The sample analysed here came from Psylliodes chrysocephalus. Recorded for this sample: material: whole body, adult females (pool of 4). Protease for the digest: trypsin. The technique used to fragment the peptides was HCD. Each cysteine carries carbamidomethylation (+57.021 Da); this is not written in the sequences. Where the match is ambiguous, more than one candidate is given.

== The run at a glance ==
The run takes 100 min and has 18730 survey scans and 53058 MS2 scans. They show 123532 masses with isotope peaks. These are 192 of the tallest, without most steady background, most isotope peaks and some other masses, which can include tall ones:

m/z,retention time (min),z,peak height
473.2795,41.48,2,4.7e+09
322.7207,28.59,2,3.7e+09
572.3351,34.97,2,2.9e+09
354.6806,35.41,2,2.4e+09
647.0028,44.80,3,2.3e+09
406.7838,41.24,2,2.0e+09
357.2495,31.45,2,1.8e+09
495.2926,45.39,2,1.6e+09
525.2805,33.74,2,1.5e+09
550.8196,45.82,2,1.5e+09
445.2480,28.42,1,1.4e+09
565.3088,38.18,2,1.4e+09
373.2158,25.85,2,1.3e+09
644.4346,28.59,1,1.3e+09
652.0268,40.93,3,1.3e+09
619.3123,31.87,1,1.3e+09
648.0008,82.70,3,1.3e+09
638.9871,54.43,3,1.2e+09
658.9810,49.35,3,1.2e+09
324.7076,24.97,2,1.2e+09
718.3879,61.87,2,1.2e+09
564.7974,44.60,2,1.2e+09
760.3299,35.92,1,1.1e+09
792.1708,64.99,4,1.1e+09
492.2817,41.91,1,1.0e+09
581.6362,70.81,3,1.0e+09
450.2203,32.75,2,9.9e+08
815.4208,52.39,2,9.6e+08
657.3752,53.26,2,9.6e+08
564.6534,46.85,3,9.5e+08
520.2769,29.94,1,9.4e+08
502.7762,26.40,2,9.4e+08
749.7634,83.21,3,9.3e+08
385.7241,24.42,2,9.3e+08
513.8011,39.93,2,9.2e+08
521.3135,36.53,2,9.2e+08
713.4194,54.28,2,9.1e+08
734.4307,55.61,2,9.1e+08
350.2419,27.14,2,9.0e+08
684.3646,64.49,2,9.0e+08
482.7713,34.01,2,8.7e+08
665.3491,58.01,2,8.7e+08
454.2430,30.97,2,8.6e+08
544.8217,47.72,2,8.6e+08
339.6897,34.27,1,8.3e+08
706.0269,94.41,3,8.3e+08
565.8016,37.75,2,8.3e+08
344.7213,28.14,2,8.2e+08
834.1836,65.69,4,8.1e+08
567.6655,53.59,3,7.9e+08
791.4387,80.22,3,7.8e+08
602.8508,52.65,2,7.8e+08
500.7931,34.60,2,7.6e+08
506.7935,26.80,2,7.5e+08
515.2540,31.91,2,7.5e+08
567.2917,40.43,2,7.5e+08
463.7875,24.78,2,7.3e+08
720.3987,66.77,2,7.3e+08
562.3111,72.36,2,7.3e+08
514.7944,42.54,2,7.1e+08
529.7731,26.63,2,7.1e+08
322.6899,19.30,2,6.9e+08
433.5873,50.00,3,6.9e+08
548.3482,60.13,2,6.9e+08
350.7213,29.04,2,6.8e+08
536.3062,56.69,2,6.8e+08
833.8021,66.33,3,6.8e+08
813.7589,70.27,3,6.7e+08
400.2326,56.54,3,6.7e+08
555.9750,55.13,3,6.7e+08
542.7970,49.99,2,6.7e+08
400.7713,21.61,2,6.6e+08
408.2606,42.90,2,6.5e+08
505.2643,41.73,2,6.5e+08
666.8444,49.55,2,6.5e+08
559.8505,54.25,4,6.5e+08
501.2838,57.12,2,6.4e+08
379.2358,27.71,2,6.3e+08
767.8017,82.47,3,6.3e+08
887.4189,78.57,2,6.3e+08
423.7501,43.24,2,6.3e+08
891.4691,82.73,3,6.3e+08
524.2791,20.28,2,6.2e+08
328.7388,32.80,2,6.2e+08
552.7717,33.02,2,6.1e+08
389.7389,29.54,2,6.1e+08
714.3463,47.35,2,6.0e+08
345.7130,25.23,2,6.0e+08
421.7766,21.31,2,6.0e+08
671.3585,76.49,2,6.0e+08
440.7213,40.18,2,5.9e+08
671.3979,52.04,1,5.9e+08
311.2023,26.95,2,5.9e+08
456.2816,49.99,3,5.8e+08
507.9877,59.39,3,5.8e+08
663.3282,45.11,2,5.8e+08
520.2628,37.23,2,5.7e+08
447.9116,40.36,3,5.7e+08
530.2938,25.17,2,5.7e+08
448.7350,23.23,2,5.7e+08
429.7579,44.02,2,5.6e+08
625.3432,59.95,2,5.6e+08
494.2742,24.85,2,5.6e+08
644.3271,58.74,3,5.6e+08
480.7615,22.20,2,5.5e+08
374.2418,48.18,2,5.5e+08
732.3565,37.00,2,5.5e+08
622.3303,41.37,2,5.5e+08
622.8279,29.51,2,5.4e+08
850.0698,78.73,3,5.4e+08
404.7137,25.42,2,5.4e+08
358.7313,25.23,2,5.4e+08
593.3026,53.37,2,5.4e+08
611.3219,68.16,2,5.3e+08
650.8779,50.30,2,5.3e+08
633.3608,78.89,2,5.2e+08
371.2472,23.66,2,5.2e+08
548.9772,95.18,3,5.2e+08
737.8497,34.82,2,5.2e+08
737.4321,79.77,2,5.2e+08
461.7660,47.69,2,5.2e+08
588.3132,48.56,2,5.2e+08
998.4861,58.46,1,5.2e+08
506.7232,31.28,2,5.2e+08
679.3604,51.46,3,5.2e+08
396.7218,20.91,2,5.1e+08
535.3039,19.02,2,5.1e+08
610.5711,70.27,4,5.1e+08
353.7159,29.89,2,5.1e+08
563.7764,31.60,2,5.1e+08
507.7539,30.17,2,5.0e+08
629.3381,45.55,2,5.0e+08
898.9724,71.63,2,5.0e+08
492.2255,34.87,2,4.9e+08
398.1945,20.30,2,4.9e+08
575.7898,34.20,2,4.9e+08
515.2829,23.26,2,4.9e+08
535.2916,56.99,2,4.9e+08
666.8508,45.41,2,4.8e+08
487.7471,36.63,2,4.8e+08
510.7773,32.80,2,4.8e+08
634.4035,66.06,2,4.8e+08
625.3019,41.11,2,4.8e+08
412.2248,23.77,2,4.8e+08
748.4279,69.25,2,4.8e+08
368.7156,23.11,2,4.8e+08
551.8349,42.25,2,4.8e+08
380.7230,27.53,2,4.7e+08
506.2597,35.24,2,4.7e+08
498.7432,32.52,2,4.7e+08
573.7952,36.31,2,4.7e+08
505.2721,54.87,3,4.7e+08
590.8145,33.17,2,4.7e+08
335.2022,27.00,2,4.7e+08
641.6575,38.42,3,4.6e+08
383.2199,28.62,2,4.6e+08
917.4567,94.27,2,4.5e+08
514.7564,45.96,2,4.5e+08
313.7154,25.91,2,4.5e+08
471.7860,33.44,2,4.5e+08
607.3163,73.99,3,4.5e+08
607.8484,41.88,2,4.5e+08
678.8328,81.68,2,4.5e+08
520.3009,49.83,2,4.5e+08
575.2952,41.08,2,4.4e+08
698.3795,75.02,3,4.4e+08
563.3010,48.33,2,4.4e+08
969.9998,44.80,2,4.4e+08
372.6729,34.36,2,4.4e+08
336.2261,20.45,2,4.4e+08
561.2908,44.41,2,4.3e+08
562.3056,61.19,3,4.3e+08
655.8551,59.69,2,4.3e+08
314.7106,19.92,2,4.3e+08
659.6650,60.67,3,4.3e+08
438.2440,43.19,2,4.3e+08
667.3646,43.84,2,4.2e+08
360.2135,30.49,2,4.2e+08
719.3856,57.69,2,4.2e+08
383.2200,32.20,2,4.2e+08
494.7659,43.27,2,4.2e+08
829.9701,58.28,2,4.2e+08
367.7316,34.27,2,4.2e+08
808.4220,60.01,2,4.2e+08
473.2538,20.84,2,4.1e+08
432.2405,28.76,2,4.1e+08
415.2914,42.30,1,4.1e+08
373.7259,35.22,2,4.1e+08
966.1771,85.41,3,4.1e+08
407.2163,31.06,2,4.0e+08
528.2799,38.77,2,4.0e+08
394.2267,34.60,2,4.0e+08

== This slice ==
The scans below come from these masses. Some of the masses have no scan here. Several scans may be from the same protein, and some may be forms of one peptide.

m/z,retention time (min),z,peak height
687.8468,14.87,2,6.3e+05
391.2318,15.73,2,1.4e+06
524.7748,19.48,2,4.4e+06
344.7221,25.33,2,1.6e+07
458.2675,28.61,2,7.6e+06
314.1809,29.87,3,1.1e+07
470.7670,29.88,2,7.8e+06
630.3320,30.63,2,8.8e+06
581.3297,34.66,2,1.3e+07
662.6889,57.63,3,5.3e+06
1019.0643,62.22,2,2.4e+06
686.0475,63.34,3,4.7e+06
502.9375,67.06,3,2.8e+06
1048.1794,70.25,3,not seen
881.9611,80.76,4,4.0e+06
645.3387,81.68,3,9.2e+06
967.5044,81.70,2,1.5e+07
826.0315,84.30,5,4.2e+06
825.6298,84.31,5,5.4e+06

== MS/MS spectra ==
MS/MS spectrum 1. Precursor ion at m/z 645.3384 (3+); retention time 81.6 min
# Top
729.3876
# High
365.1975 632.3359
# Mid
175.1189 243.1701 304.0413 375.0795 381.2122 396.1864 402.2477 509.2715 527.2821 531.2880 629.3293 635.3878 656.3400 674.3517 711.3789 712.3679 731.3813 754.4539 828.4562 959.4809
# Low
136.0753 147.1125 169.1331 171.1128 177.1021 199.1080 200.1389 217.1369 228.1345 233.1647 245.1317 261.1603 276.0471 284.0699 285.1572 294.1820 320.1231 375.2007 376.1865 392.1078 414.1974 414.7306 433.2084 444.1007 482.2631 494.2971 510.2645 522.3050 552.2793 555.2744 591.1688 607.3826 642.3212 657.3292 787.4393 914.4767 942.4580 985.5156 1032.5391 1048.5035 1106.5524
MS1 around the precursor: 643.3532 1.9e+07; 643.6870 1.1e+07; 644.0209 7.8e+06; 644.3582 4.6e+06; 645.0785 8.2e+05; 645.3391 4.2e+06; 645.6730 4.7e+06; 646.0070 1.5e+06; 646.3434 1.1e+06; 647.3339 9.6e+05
Plausible peptides:
#1 EGINIFLDGFVPTENLR	very high
Assigned peaks: internal GI at 171.1128 | y1 at 175.1189 | internal PT at 199.1080 | internal IN-28 at 200.1389 | internal IN at 228.1345 | internal IF-28 at 233.1647 | internal IF at 261.1603 | internal GIN at 285.1572 | internal DGF at 320.1231 | y6^2+ at 365.1975 | internal NIF at 375.2007 | internal FLD at 376.1865 | b4-18 at 396.1864 | y3 at 402.2477 | b4 at 414.1974 | y7^2+ at 414.7306 | internal FLDG at 433.2084 | b5-18 at 509.2715 | b5 at 527.2821 | y4 at 531.2880 | internal PTENL at 555.2744 | y5 at 632.3359 | b6-18 at 656.3400 | b6-17 at 657.3292 | b6 at 674.3517 | y6-18 at 711.3789 | y6-17 at 712.3679 | y6 at 729.3876 | b7 at 787.4393 | y7 at 828.4562 | b9-17 at 942.4580 | b9 at 959.4809 | y9 at 1032.5391 | b10 at 1106.5524

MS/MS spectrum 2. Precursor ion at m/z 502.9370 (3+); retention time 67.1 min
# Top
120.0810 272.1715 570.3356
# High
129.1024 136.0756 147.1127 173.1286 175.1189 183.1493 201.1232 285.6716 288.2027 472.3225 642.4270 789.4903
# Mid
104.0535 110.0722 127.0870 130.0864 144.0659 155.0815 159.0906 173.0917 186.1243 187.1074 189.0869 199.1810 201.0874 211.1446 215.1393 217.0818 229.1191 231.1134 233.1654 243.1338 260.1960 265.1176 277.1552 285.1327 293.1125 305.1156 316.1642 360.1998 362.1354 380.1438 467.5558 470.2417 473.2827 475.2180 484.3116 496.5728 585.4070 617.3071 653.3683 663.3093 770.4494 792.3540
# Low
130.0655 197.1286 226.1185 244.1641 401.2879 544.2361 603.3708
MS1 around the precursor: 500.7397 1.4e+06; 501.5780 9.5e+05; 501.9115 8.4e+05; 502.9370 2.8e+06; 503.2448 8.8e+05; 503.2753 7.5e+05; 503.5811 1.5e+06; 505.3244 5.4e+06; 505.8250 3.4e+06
Plausible peptides:
#1 YESILMSLPLNAR	very high
Assigned peaks: imm. M at 104.0535 | imm. Y at 136.0756 | y1 at 175.1189 | a2 at 265.1176 | y5-17^2+ at 277.1552 | y5^2+ at 285.6716 | b2 at 293.1125 | y3 at 360.1998 | b3-18 at 362.1354 | b3 at 380.1438 | y4 at 473.2827 | b4-18 at 475.2180 | y5 at 570.3356 | y7 at 770.4494

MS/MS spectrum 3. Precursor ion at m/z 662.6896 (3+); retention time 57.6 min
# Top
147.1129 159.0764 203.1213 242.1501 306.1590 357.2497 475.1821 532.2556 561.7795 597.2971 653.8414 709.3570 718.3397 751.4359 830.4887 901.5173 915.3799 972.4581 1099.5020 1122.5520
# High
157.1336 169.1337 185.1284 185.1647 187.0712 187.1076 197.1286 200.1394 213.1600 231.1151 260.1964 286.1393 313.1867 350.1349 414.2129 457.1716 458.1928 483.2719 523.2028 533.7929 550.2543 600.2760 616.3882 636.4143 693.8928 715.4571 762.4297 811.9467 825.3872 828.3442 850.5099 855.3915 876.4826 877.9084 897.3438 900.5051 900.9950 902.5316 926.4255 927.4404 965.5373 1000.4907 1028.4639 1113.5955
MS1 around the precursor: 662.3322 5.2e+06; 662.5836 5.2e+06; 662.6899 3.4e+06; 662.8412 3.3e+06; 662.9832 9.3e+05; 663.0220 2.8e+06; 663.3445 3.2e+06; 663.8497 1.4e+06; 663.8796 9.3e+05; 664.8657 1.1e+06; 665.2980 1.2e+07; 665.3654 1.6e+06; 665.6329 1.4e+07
Plausible peptides:
#1 DAYIHPQFIADVMKPLK	very high
Assigned peaks: y1 at 147.1129 | a2 at 159.0764 | b2 at 187.0712 | y2 at 260.1964 | internal ADV at 286.1393 | b3 at 350.1349 | y3 at 357.2497 | internal YIH at 414.2129 | b5 at 600.2760 | y5 at 616.3882 | y12^2+ at 693.8928 | y6 at 715.4571 | y13^2+ at 762.4297 | b7 at 825.3872 | y7 at 830.4887 | y15^2+ at 900.5051 | y8 at 901.5173 | b8 at 972.4581

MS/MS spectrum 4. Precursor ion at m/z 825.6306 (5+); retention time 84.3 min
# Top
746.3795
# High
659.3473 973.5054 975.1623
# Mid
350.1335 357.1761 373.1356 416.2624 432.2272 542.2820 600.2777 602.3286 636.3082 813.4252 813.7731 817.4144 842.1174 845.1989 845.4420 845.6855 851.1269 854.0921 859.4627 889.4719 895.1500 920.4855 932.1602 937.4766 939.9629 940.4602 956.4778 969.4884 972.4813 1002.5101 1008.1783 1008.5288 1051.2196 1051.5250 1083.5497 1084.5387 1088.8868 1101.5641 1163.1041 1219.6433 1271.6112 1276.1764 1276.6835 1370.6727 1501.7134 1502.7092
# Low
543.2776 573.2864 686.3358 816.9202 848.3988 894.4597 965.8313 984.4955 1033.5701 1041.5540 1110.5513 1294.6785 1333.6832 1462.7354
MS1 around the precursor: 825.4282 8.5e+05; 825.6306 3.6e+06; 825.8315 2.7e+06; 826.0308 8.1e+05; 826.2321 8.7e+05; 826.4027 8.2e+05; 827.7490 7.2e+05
Plausible peptides:
#1 DAYIHPQFIADVMKPLKIEDIIDQEVQNLSGGELQR picked at isotope +1	very high
Assigned peaks: b3 at 350.1335 | internal IDQ at 357.1761 | internal DQE at 373.1356 | y3 at 416.2624 | y10-18^2+ at 542.2820 | b9^2+ at 543.2776 | b5 at 600.2777 | y5 at 602.3286 | b11^2+ at 636.3082 | y6 at 659.3473 | y7 at 746.3795 | b21^3+ at 813.4252 | b22^3+ at 851.1269 | y8 at 859.4627 | b23^3+ at 889.4719 | b16^2+ at 920.4855 | b24^3+ at 932.1602 | y9-17 at 956.4778 | y9 at 973.5054 | b25^3+ at 975.1623 | b26^3+ at 1008.1783 | y28^3+ at 1051.2196 | y10-18 at 1083.5497 | y10-17 at 1084.5387 | b28^3+ at 1088.8868 | y10 at 1101.5641 | b20^2+ at 1163.1041 | b21^2+ at 1219.6433 | b11 at 1271.6112 | b22^2+ at 1276.1764 | b22^2+ M+1 at 1276.6835 | b23^2+ at 1333.6832 | b12 at 1370.6727 | b13 at 1501.7134 | b13 M+1 at 1502.7092

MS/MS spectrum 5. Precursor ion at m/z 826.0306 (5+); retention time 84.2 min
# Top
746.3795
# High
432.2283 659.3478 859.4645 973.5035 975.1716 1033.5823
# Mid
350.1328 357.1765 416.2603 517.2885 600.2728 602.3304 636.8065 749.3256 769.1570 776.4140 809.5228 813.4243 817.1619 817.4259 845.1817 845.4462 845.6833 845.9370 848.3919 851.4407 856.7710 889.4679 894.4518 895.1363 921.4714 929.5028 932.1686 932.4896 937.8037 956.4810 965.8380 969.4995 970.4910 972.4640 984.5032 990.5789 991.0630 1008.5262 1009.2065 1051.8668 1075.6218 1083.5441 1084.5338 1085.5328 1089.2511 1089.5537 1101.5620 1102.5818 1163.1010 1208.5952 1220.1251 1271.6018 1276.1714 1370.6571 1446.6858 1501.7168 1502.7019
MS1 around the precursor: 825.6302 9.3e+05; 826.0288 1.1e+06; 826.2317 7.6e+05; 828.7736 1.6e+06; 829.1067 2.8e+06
Plausible peptides:
#1 DAYIHPQFIADVMKPLKIEDIIDQEVQNLSGGELQR picked at isotope +3	high
Assigned peaks: b3 at 350.1328 | internal IDQ at 357.1765 | y3 at 416.2603 | b5 at 600.2728 | y5 at 602.3304 | y6 at 659.3478 | y7 at 746.3795 | b21^3+ at 813.4243 | y8 at 859.4645 | b23^3+ at 889.4679 | b24^3+ at 932.1686 | y9-17 at 956.4810 | b8 at 972.4640 | y9 at 973.5035 | b25^3+ at 975.1716 | y10-18 at 1083.5441 | y10-17 at 1084.5338 | b9 at 1085.5328 | y10 at 1101.5620 | b20^2+ at 1163.1010 | b11 at 1271.6018 | b22^2+ at 1276.1714 | b12 at 1370.6571 | b13 at 1501.7168

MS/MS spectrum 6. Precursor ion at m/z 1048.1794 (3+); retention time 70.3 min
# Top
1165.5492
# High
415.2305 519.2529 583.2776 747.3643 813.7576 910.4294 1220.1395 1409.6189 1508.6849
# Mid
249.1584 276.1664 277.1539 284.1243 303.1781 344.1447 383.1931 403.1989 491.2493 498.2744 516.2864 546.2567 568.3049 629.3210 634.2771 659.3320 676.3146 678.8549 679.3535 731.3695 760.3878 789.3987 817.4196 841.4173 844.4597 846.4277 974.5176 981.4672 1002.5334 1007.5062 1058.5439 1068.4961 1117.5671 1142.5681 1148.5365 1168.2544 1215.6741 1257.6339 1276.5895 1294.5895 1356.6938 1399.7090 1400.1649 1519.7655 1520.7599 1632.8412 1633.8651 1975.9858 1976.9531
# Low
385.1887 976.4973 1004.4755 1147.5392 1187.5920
Plausible peptides:
#1 VAMTLCLGKPADVYLVDEPSAYLDSEQR picked at isotope +2	very high
Assigned peaks: internal YL-28 at 249.1584 | internal YL at 277.1539 | internal PAD at 284.1243 | y2 at 303.1781 | internal VDE at 344.1447 | internal PADV at 383.1931 | b4-18 at 385.1887 | b4 at 403.1989 | internal DVYL at 491.2493 | b5-18 at 498.2744 | b5 at 516.2864 | y4 at 519.2529 | internal PADVY at 546.2567 | y10^2+ at 583.2776 | b12^2+ at 629.3210 | y5 at 634.2771 | b6 at 676.3146 | b13^2+ at 678.8549 | b13^2+ M+1 at 679.3535 | y6 at 747.3643 | b14^2+ at 760.3878 | b7 at 789.3987 | b8 at 846.4277 | y7 at 910.4294 | b9 at 974.5176 | y8 at 981.4672 | y9 at 1068.4961 | y10-18 at 1147.5392 | y10-18 M+1 at 1148.5365 | y10 at 1165.5492 | b12 at 1257.6339 | y11-18 at 1276.5895 | y11 at 1294.5895 | b13 at 1356.6938 | y12 at 1409.6189 | y13 at 1508.6849 | b14 at 1519.7655 | b14 M+1 at 1520.7599 | b15 at 1632.8412 | b18 at 1975.9858

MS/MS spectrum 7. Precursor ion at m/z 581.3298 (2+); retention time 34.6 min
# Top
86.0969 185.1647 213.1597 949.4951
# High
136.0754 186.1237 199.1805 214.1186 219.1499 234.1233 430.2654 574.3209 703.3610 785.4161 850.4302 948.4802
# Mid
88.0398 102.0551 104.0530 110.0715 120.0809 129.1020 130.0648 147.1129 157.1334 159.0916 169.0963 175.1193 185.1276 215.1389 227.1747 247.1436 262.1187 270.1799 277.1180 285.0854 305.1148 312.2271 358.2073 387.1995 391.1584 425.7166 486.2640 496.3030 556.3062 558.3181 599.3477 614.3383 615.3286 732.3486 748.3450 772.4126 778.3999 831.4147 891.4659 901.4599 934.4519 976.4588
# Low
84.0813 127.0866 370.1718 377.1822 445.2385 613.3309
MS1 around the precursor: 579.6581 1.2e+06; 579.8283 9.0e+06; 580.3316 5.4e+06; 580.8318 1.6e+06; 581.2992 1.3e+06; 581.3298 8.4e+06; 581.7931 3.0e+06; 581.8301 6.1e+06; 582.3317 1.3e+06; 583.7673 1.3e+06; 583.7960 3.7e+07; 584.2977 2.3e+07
Plausible peptides:
#1 VIVFEGSPSVK	very high
Assigned peaks: imm. K-17 at 84.0813 | imm. L/I at 86.0969 | imm. E at 102.0551 | imm. F at 120.0809 | y1-18 at 129.1020 | y1 at 147.1129 | a2 at 185.1647 | b2 at 213.1597 | internal VF-28 at 219.1499 | internal VF at 247.1436 | internal FE at 277.1180 | b3 at 312.2271 | y8^2+ at 425.7166 | y4 at 430.2654 | y6-18 at 556.3062 | y6 at 574.3209 | y7 at 703.3610 | y8 at 850.4302 | y9 at 949.4951

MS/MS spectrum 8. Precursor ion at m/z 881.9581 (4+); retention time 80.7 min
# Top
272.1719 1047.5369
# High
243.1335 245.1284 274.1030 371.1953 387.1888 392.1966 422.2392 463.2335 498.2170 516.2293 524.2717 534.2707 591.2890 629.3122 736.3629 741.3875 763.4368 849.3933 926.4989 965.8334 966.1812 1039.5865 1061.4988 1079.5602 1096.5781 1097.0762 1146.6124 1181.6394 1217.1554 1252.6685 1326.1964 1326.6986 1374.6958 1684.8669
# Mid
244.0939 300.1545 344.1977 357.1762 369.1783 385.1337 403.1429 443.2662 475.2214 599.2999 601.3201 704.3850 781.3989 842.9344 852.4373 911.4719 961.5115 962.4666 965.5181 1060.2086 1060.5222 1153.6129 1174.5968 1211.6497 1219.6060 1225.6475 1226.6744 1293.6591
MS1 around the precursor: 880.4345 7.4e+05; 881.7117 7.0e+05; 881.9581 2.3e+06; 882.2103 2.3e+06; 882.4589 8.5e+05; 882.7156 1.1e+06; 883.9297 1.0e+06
Plausible peptides:
#1 LESGELPFFAAGISAVIHPVNPMVPTIHFNYR picked at isotope +1	very high
Assigned peaks: b2 at 243.1335 | internal PF at 245.1284 | internal ESG at 274.1030 | y4^2+ at 300.1545 | b4-18 at 369.1783 | b4 at 387.1888 | internal PFF at 392.1966 | internal PFFA at 463.2335 | b5-18 at 498.2170 | b5 at 516.2293 | y8^2+ at 524.2717 | internal PFFAA at 534.2707 | y4 at 599.2999 | a6 at 601.3201 | b6 at 629.3122 | y5 at 736.3629 | y14^2+ at 842.9344 | y15^2+ at 911.4719 | y26^3+ at 965.8334 | y8 at 1047.5369 | y19^2+ at 1096.5781 | y19^2+ M+1 at 1097.0762 | y9 at 1146.6124 | y21^2+ at 1181.6394 | y22^2+ at 1217.1554 | b12 at 1219.6060 | y23^2+ at 1252.6685 | y24^2+ at 1326.1964 | y24^2+ M+1 at 1326.6986 | y11 at 1374.6958 | y14 at 1684.8669

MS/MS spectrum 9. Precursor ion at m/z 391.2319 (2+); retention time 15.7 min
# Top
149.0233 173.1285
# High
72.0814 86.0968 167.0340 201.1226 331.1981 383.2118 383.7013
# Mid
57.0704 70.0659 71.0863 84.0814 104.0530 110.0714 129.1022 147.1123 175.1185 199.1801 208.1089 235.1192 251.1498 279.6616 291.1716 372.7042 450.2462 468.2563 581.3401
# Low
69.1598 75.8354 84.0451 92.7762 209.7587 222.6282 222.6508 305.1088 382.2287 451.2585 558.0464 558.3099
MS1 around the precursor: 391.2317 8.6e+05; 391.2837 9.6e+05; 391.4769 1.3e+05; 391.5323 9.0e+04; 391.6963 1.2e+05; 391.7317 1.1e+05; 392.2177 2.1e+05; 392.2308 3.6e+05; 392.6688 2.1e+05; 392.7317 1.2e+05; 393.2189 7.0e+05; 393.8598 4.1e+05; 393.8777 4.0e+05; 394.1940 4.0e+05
Plausible peptides:
#1 SLLHPSK	low
Assigned peaks: imm. P at 70.0659 | imm. K-17 at 84.0814 | imm. L/I at 86.0968 | imm. H at 110.0714 | y1-18 at 129.1022 | y1 at 147.1123 | a2 at 173.1285 | b2 at 201.1226 | internal HP at 235.1192 | internal LH at 251.1498 | y5^2+ at 291.1716 | y3 at 331.1981 | prec-18^2+ at 382.2287 | y4-18 at 450.2462 | b4 at 451.2585 | y4 at 468.2563 | y5 at 581.3401

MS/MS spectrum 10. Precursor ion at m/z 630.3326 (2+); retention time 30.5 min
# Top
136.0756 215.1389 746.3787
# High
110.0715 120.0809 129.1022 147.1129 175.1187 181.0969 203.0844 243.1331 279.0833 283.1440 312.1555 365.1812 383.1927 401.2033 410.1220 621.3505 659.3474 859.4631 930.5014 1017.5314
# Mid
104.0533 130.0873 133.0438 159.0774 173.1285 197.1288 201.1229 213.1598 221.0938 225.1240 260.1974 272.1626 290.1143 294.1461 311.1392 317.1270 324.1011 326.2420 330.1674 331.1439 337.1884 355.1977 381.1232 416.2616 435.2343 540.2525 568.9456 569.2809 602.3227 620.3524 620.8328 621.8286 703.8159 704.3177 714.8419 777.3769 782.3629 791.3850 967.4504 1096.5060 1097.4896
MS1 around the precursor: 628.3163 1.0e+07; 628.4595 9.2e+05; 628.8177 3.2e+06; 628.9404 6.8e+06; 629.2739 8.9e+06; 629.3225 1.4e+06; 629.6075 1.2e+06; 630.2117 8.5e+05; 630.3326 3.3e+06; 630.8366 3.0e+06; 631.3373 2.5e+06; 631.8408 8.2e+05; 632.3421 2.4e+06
Plausible peptides:
#1 EISALSGGELQR	very high
Assigned peaks: internal SA at 159.0774 | internal IS-28 at 173.1285 | y1 at 175.1187 | internal IS at 201.1229 | a2 at 215.1389 | b2-18 at 225.1240 | b2 at 243.1331 | internal ISA at 272.1626 | b3-18 at 312.1555 | b3 at 330.1674 | y7-17^2+ at 365.1812 | b4-18 at 383.1927 | b4 at 401.2033 | y3 at 416.2616 | y5 at 602.3227 | y6 at 659.3474 | y7 at 746.3787 | y8 at 859.4631 | y9 at 930.5014 | y10 at 1017.5314

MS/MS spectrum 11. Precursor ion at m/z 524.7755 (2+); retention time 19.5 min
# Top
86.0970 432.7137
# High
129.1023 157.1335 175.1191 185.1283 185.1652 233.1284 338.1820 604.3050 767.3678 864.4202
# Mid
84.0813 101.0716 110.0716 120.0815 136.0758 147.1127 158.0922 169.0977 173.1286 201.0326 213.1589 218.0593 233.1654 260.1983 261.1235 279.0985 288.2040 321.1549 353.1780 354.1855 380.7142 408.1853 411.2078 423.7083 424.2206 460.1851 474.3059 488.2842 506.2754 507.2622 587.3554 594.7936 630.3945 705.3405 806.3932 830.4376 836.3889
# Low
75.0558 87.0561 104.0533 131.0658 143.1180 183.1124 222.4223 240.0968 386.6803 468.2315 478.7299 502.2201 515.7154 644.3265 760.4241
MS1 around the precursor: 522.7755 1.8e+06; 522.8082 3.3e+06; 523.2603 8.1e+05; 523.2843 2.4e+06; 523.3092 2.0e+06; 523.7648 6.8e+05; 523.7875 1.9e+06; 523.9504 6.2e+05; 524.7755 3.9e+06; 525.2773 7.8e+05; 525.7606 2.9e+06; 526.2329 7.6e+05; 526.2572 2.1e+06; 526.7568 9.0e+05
Plausible peptides:
#1 IAPYSNVER	very high
Assigned peaks: imm. L/I at 86.0970 | imm. N at 87.0561 | imm. Y at 136.0758 | a2 at 157.1335 | y1-17 at 158.0922 | internal AP at 169.0977 | y1 at 175.1191 | b2 at 185.1283 | internal PY-28 at 233.1284 | internal PY at 261.1235 | y7-18^2+ at 423.7083 | y7^2+ at 432.7137 | y8^2+ at 468.2315 | y5 at 604.3050 | y6 at 767.3678 | y7 at 864.4202

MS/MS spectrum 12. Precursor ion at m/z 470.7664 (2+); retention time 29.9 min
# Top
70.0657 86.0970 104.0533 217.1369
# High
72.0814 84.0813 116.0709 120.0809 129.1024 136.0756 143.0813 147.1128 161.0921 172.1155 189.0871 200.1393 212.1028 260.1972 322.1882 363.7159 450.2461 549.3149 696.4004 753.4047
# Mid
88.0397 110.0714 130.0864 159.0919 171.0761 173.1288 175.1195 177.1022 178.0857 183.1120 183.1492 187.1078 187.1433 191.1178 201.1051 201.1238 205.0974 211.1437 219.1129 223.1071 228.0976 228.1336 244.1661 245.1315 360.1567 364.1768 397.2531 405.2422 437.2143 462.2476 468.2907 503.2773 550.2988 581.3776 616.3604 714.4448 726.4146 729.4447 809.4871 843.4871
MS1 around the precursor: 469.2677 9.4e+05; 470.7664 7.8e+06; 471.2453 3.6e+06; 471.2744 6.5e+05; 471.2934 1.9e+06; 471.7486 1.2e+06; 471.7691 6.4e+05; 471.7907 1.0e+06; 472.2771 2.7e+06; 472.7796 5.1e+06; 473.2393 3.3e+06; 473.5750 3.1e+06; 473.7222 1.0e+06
Plausible peptides:
#1 MLDLAHIK	very high
Assigned peaks: imm. K-17 at 84.0813 | imm. L/I at 86.0970 | imm. D at 88.0397 | imm. M at 104.0533 | imm. H at 110.0714 | y1-18 at 129.1024 | y1-17 at 130.0864 | y1 at 147.1128 | a2 at 217.1369 | b2 at 245.1315 | y2 at 260.1972 | internal LAH at 322.1882 | b3 at 360.1567 | y3 at 397.2531 | y7^2+ at 405.2422 | internal DLAH at 437.2143 | prec-17^2+ at 462.2476 | y4 at 468.2907 | y5 at 581.3776 | y6 at 696.4004 | y7 at 809.4871

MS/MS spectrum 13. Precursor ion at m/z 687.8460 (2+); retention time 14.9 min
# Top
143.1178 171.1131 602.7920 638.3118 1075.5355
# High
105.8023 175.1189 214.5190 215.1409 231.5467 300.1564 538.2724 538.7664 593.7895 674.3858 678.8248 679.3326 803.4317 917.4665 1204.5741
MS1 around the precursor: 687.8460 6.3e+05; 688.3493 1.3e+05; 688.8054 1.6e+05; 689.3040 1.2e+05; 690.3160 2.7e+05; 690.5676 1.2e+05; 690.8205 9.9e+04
Plausible peptides:
#1 VAESANEEEIKR	high
Assigned peaks: a2 at 143.1178 | b2 at 171.1131 | y1 at 175.1189 | b3 at 300.1564 | y9^2+ at 538.2724 | y10-18^2+ at 593.7895 | y10^2+ at 602.7920 | y11^2+ at 638.3118 | y5 at 674.3858 | prec-17^2+ at 679.3326 | y6 at 803.4317 | y7 at 917.4665 | y9 at 1075.5355 | y10 at 1204.5741

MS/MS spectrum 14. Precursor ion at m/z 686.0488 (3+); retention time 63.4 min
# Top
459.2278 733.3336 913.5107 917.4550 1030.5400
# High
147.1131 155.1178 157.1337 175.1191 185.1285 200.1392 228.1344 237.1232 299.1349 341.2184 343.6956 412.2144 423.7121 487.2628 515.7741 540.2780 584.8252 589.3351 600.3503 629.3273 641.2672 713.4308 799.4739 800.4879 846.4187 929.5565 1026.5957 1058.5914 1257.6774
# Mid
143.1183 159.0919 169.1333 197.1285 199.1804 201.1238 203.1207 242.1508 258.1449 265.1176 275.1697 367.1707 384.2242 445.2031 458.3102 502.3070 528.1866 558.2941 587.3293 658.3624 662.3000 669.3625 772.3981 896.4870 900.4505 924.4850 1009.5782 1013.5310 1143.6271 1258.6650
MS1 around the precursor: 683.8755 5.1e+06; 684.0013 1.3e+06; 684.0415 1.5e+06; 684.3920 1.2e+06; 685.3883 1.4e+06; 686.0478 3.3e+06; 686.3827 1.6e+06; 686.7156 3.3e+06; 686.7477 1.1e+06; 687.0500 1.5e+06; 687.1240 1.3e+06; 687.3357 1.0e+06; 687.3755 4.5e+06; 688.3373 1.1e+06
Plausible peptides:
#1 KCPFEAIAIINLPSNLQK	very high
Assigned peaks: y1 at 147.1131 | internal AI-28 at 157.1337 | internal AI at 185.1285 | internal IN-28 at 200.1392 | internal IN at 228.1344 | internal LQ at 242.1508 | y2-17 at 258.1449 | y2 at 275.1697 | internal PSN at 299.1349 | internal IIN at 341.2184 | y6^2+ at 343.6956 | b6^2+ at 367.1707 | b7^2+ at 423.7121 | b8^2+ at 459.2278 | b9^2+ at 515.7741 | internal PSNLQ at 540.2780 | internal PFEAI at 558.2941 | y5 at 589.3351 | internal PFEAIA at 629.3273 | b5 at 662.3000 | y6-17 at 669.3625 | b6 at 733.3336 | y7 at 799.4739 | b7 at 846.4187 | y8-17 at 896.4870 | y8 at 913.5107 | b8 at 917.4550 | y9-17 at 1009.5782 | y9 at 1026.5957 | b9 at 1030.5400 | b10 at 1143.6271 | b11 at 1257.6774

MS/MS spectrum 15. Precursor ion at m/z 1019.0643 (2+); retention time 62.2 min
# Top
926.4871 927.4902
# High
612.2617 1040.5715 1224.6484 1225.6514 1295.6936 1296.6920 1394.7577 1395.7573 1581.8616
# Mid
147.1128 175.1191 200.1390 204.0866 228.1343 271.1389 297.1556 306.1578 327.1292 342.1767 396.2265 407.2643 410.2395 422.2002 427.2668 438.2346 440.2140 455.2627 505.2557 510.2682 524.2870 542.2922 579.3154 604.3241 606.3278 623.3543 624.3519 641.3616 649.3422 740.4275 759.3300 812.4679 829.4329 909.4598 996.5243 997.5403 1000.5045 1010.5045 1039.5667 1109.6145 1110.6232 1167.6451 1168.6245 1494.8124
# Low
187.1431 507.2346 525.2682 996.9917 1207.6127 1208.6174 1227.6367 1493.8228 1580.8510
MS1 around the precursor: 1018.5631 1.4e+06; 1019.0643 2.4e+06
Plausible peptides:
#1 AGVNISVVAGQLPPGAVAQMR picked at isotope +2	high
Assigned peaks: y1 at 175.1191 | a3 at 200.1390 | b3 at 228.1343 | internal GVN at 271.1389 | y2 at 306.1578 | b4 at 342.1767 | internal GQLP at 396.2265 | a5 at 427.2668 | b5-17 at 438.2346 | b5 at 455.2627 | y4 at 505.2557 | b6-18 at 524.2870 | b6-17 at 525.2682 | b6 at 542.2922 | y5 at 604.3241 | b7-18 at 623.3543 | b7-18 M+1 at 624.3519 | b7 at 641.3616 | b8 at 740.4275 | y8 at 829.4329 | y9-17 at 909.4598 | y9 at 926.4871 | y9 M+1 at 927.4902 | y10 at 1039.5667 | y10 M+1 at 1040.5715 | y12-17 at 1207.6127 | y12-17 M+1 at 1208.6174 | y12 at 1224.6484 | y12 M+1 at 1225.6514 | y13 at 1295.6936 | y13 M+1 at 1296.6920 | y14 at 1394.7577 | y14 M+1 at 1395.7573 | y15 at 1493.8228 | y16 at 1580.8510 | y16 M+1 at 1581.8616

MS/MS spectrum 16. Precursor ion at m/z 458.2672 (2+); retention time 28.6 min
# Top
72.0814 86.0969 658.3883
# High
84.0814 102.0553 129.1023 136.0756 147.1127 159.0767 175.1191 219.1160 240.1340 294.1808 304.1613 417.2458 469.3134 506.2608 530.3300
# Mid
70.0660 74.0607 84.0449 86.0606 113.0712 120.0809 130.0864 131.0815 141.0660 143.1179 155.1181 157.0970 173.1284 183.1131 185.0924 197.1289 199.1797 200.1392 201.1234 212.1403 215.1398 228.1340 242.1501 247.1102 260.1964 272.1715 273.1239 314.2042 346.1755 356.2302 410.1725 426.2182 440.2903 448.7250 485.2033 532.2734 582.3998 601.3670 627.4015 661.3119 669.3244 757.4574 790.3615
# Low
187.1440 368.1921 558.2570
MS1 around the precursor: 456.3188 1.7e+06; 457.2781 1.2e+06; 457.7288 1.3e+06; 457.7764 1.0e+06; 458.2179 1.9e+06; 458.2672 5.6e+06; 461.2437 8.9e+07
Plausible peptides:
#1 GTVGALLER	very high
Assigned peaks: imm. V at 72.0814 | imm. T at 74.0607 | imm. E-18 at 84.0449 | imm. L/I at 86.0969 | imm. E at 102.0553 | internal VG-28 at 129.1023 | a2 at 131.0815 | b2-18 at 141.0660 | internal VG at 157.0970 | b2 at 159.0767 | internal TV-28 at 173.1284 | y1 at 175.1191 | internal TV-18 at 183.1131 | internal TV at 201.1234 | internal VGA at 228.1340 | b3-18 at 240.1340 | internal GAL at 242.1501 | y2 at 304.1613 | b5-18 at 368.1921 | y3 at 417.2458 | y4 at 530.3300 | y5 at 601.3670 | y6 at 658.3883 | y7 at 757.4574
Apparently also in the isolation window: KVQLIEEDLER (3+, m/z 457.92): b3 at 356.2302 | b4 at 469.3134 | y4 at 532.2734 | b5 at 582.3998 | y5 at 661.3119 | y6 at 790.3615

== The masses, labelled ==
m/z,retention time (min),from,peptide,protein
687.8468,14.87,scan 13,VAESANEEEIKR,ATP-binding cassette sub-family E member 1 (A0A9P0CXC8)
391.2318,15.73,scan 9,SLLHPSK (uncertain),"ATP-binding cassette sub-family E member 1 (A0A9P0CXC8), if the peptide is right"
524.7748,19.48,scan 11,IAPYSNVER,coproporphyrinogen oxidase (A0A9P0CPK1)
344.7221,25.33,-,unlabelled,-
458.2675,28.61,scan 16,GTVGALLER,ATP-binding cassette sub-family E member 1 (A0A9P0CXC8)
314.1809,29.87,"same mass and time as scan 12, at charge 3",MLDLAHIK,ATP-binding cassette sub-family E member 1 (A0A9P0CXC8)
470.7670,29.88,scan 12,MLDLAHIK,ATP-binding cassette sub-family E member 1 (A0A9P0CXC8)
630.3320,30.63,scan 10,EISALSGGELQR,ATP-binding cassette sub-family E member 1 (A0A9P0CXC8)
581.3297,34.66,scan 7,VIVFEGSPSVK,ATP-binding cassette sub-family E member 1 (A0A9P0CXC8)
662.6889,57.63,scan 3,DAYIHPQFIADVMKPLK,ATP-binding cassette sub-family E member 1 (A0A9P0CXC8)
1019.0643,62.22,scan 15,AGVNISVVAGQLPPGAVAQMR picked at isotope +2,coproporphyrinogen oxidase (A0A9P0CPK1)
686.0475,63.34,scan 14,KCPFEAIAIINLPSNLQK,ATP-binding cassette sub-family E member 1 (A0A9P0CXC8)
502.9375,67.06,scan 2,YESILMSLPLNAR,coproporphyrinogen oxidase (A0A9P0CPK1)
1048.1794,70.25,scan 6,VAMTLCLGKPADVYLVDEPSAYLDSEQR picked at isotope +2,ATP-binding cassette sub-family E member 1 (A0A9P0CXC8)
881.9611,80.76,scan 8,LESGELPFFAAGISAVIHPVNPMVPTIHFNYR picked at isotope +1,coproporphyrinogen oxidase (A0A9P0CPK1)
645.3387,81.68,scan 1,EGINIFLDGFVPTENLR,ATP-binding cassette sub-family E member 1 (A0A9P0CXC8)
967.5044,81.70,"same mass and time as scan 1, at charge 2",EGINIFLDGFVPTENLR,ATP-binding cassette sub-family E member 1 (A0A9P0CXC8)
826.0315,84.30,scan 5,DAYIHPQFIADVMKPLKIEDIIDQEVQNLSGGELQR picked at isotope +3,ATP-binding cassette sub-family E member 1 (A0A9P0CXC8)
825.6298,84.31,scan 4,DAYIHPQFIADVMKPLKIEDIIDQEVQNLSGGELQR picked at isotope +1,ATP-binding cassette sub-family E member 1 (A0A9P0CXC8)

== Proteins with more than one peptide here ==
- Scans 1, 3, 4, 5, 6, 7, 10, 12, 13, 14 and 16: 10 peptides of ATP-binding cassette sub-family E member 1 (PSYICH_LOCUS8465, A0A9P0CXC8). These scans cover residues 72-89, 190-198, 211-218, 221-232, 315-331, 341-352, 443-506 and 541-551 of its 608 residues. Scan 9 may belong here too.
- Scans 2, 8, 11 and 15: 4 peptides of coproporphyrinogen oxidase (PSYICH_LOCUS5007, A0A9P0CPK1). These scans cover residues 121-141, 147-178, 289-297 and 329-341 of its 382 residues.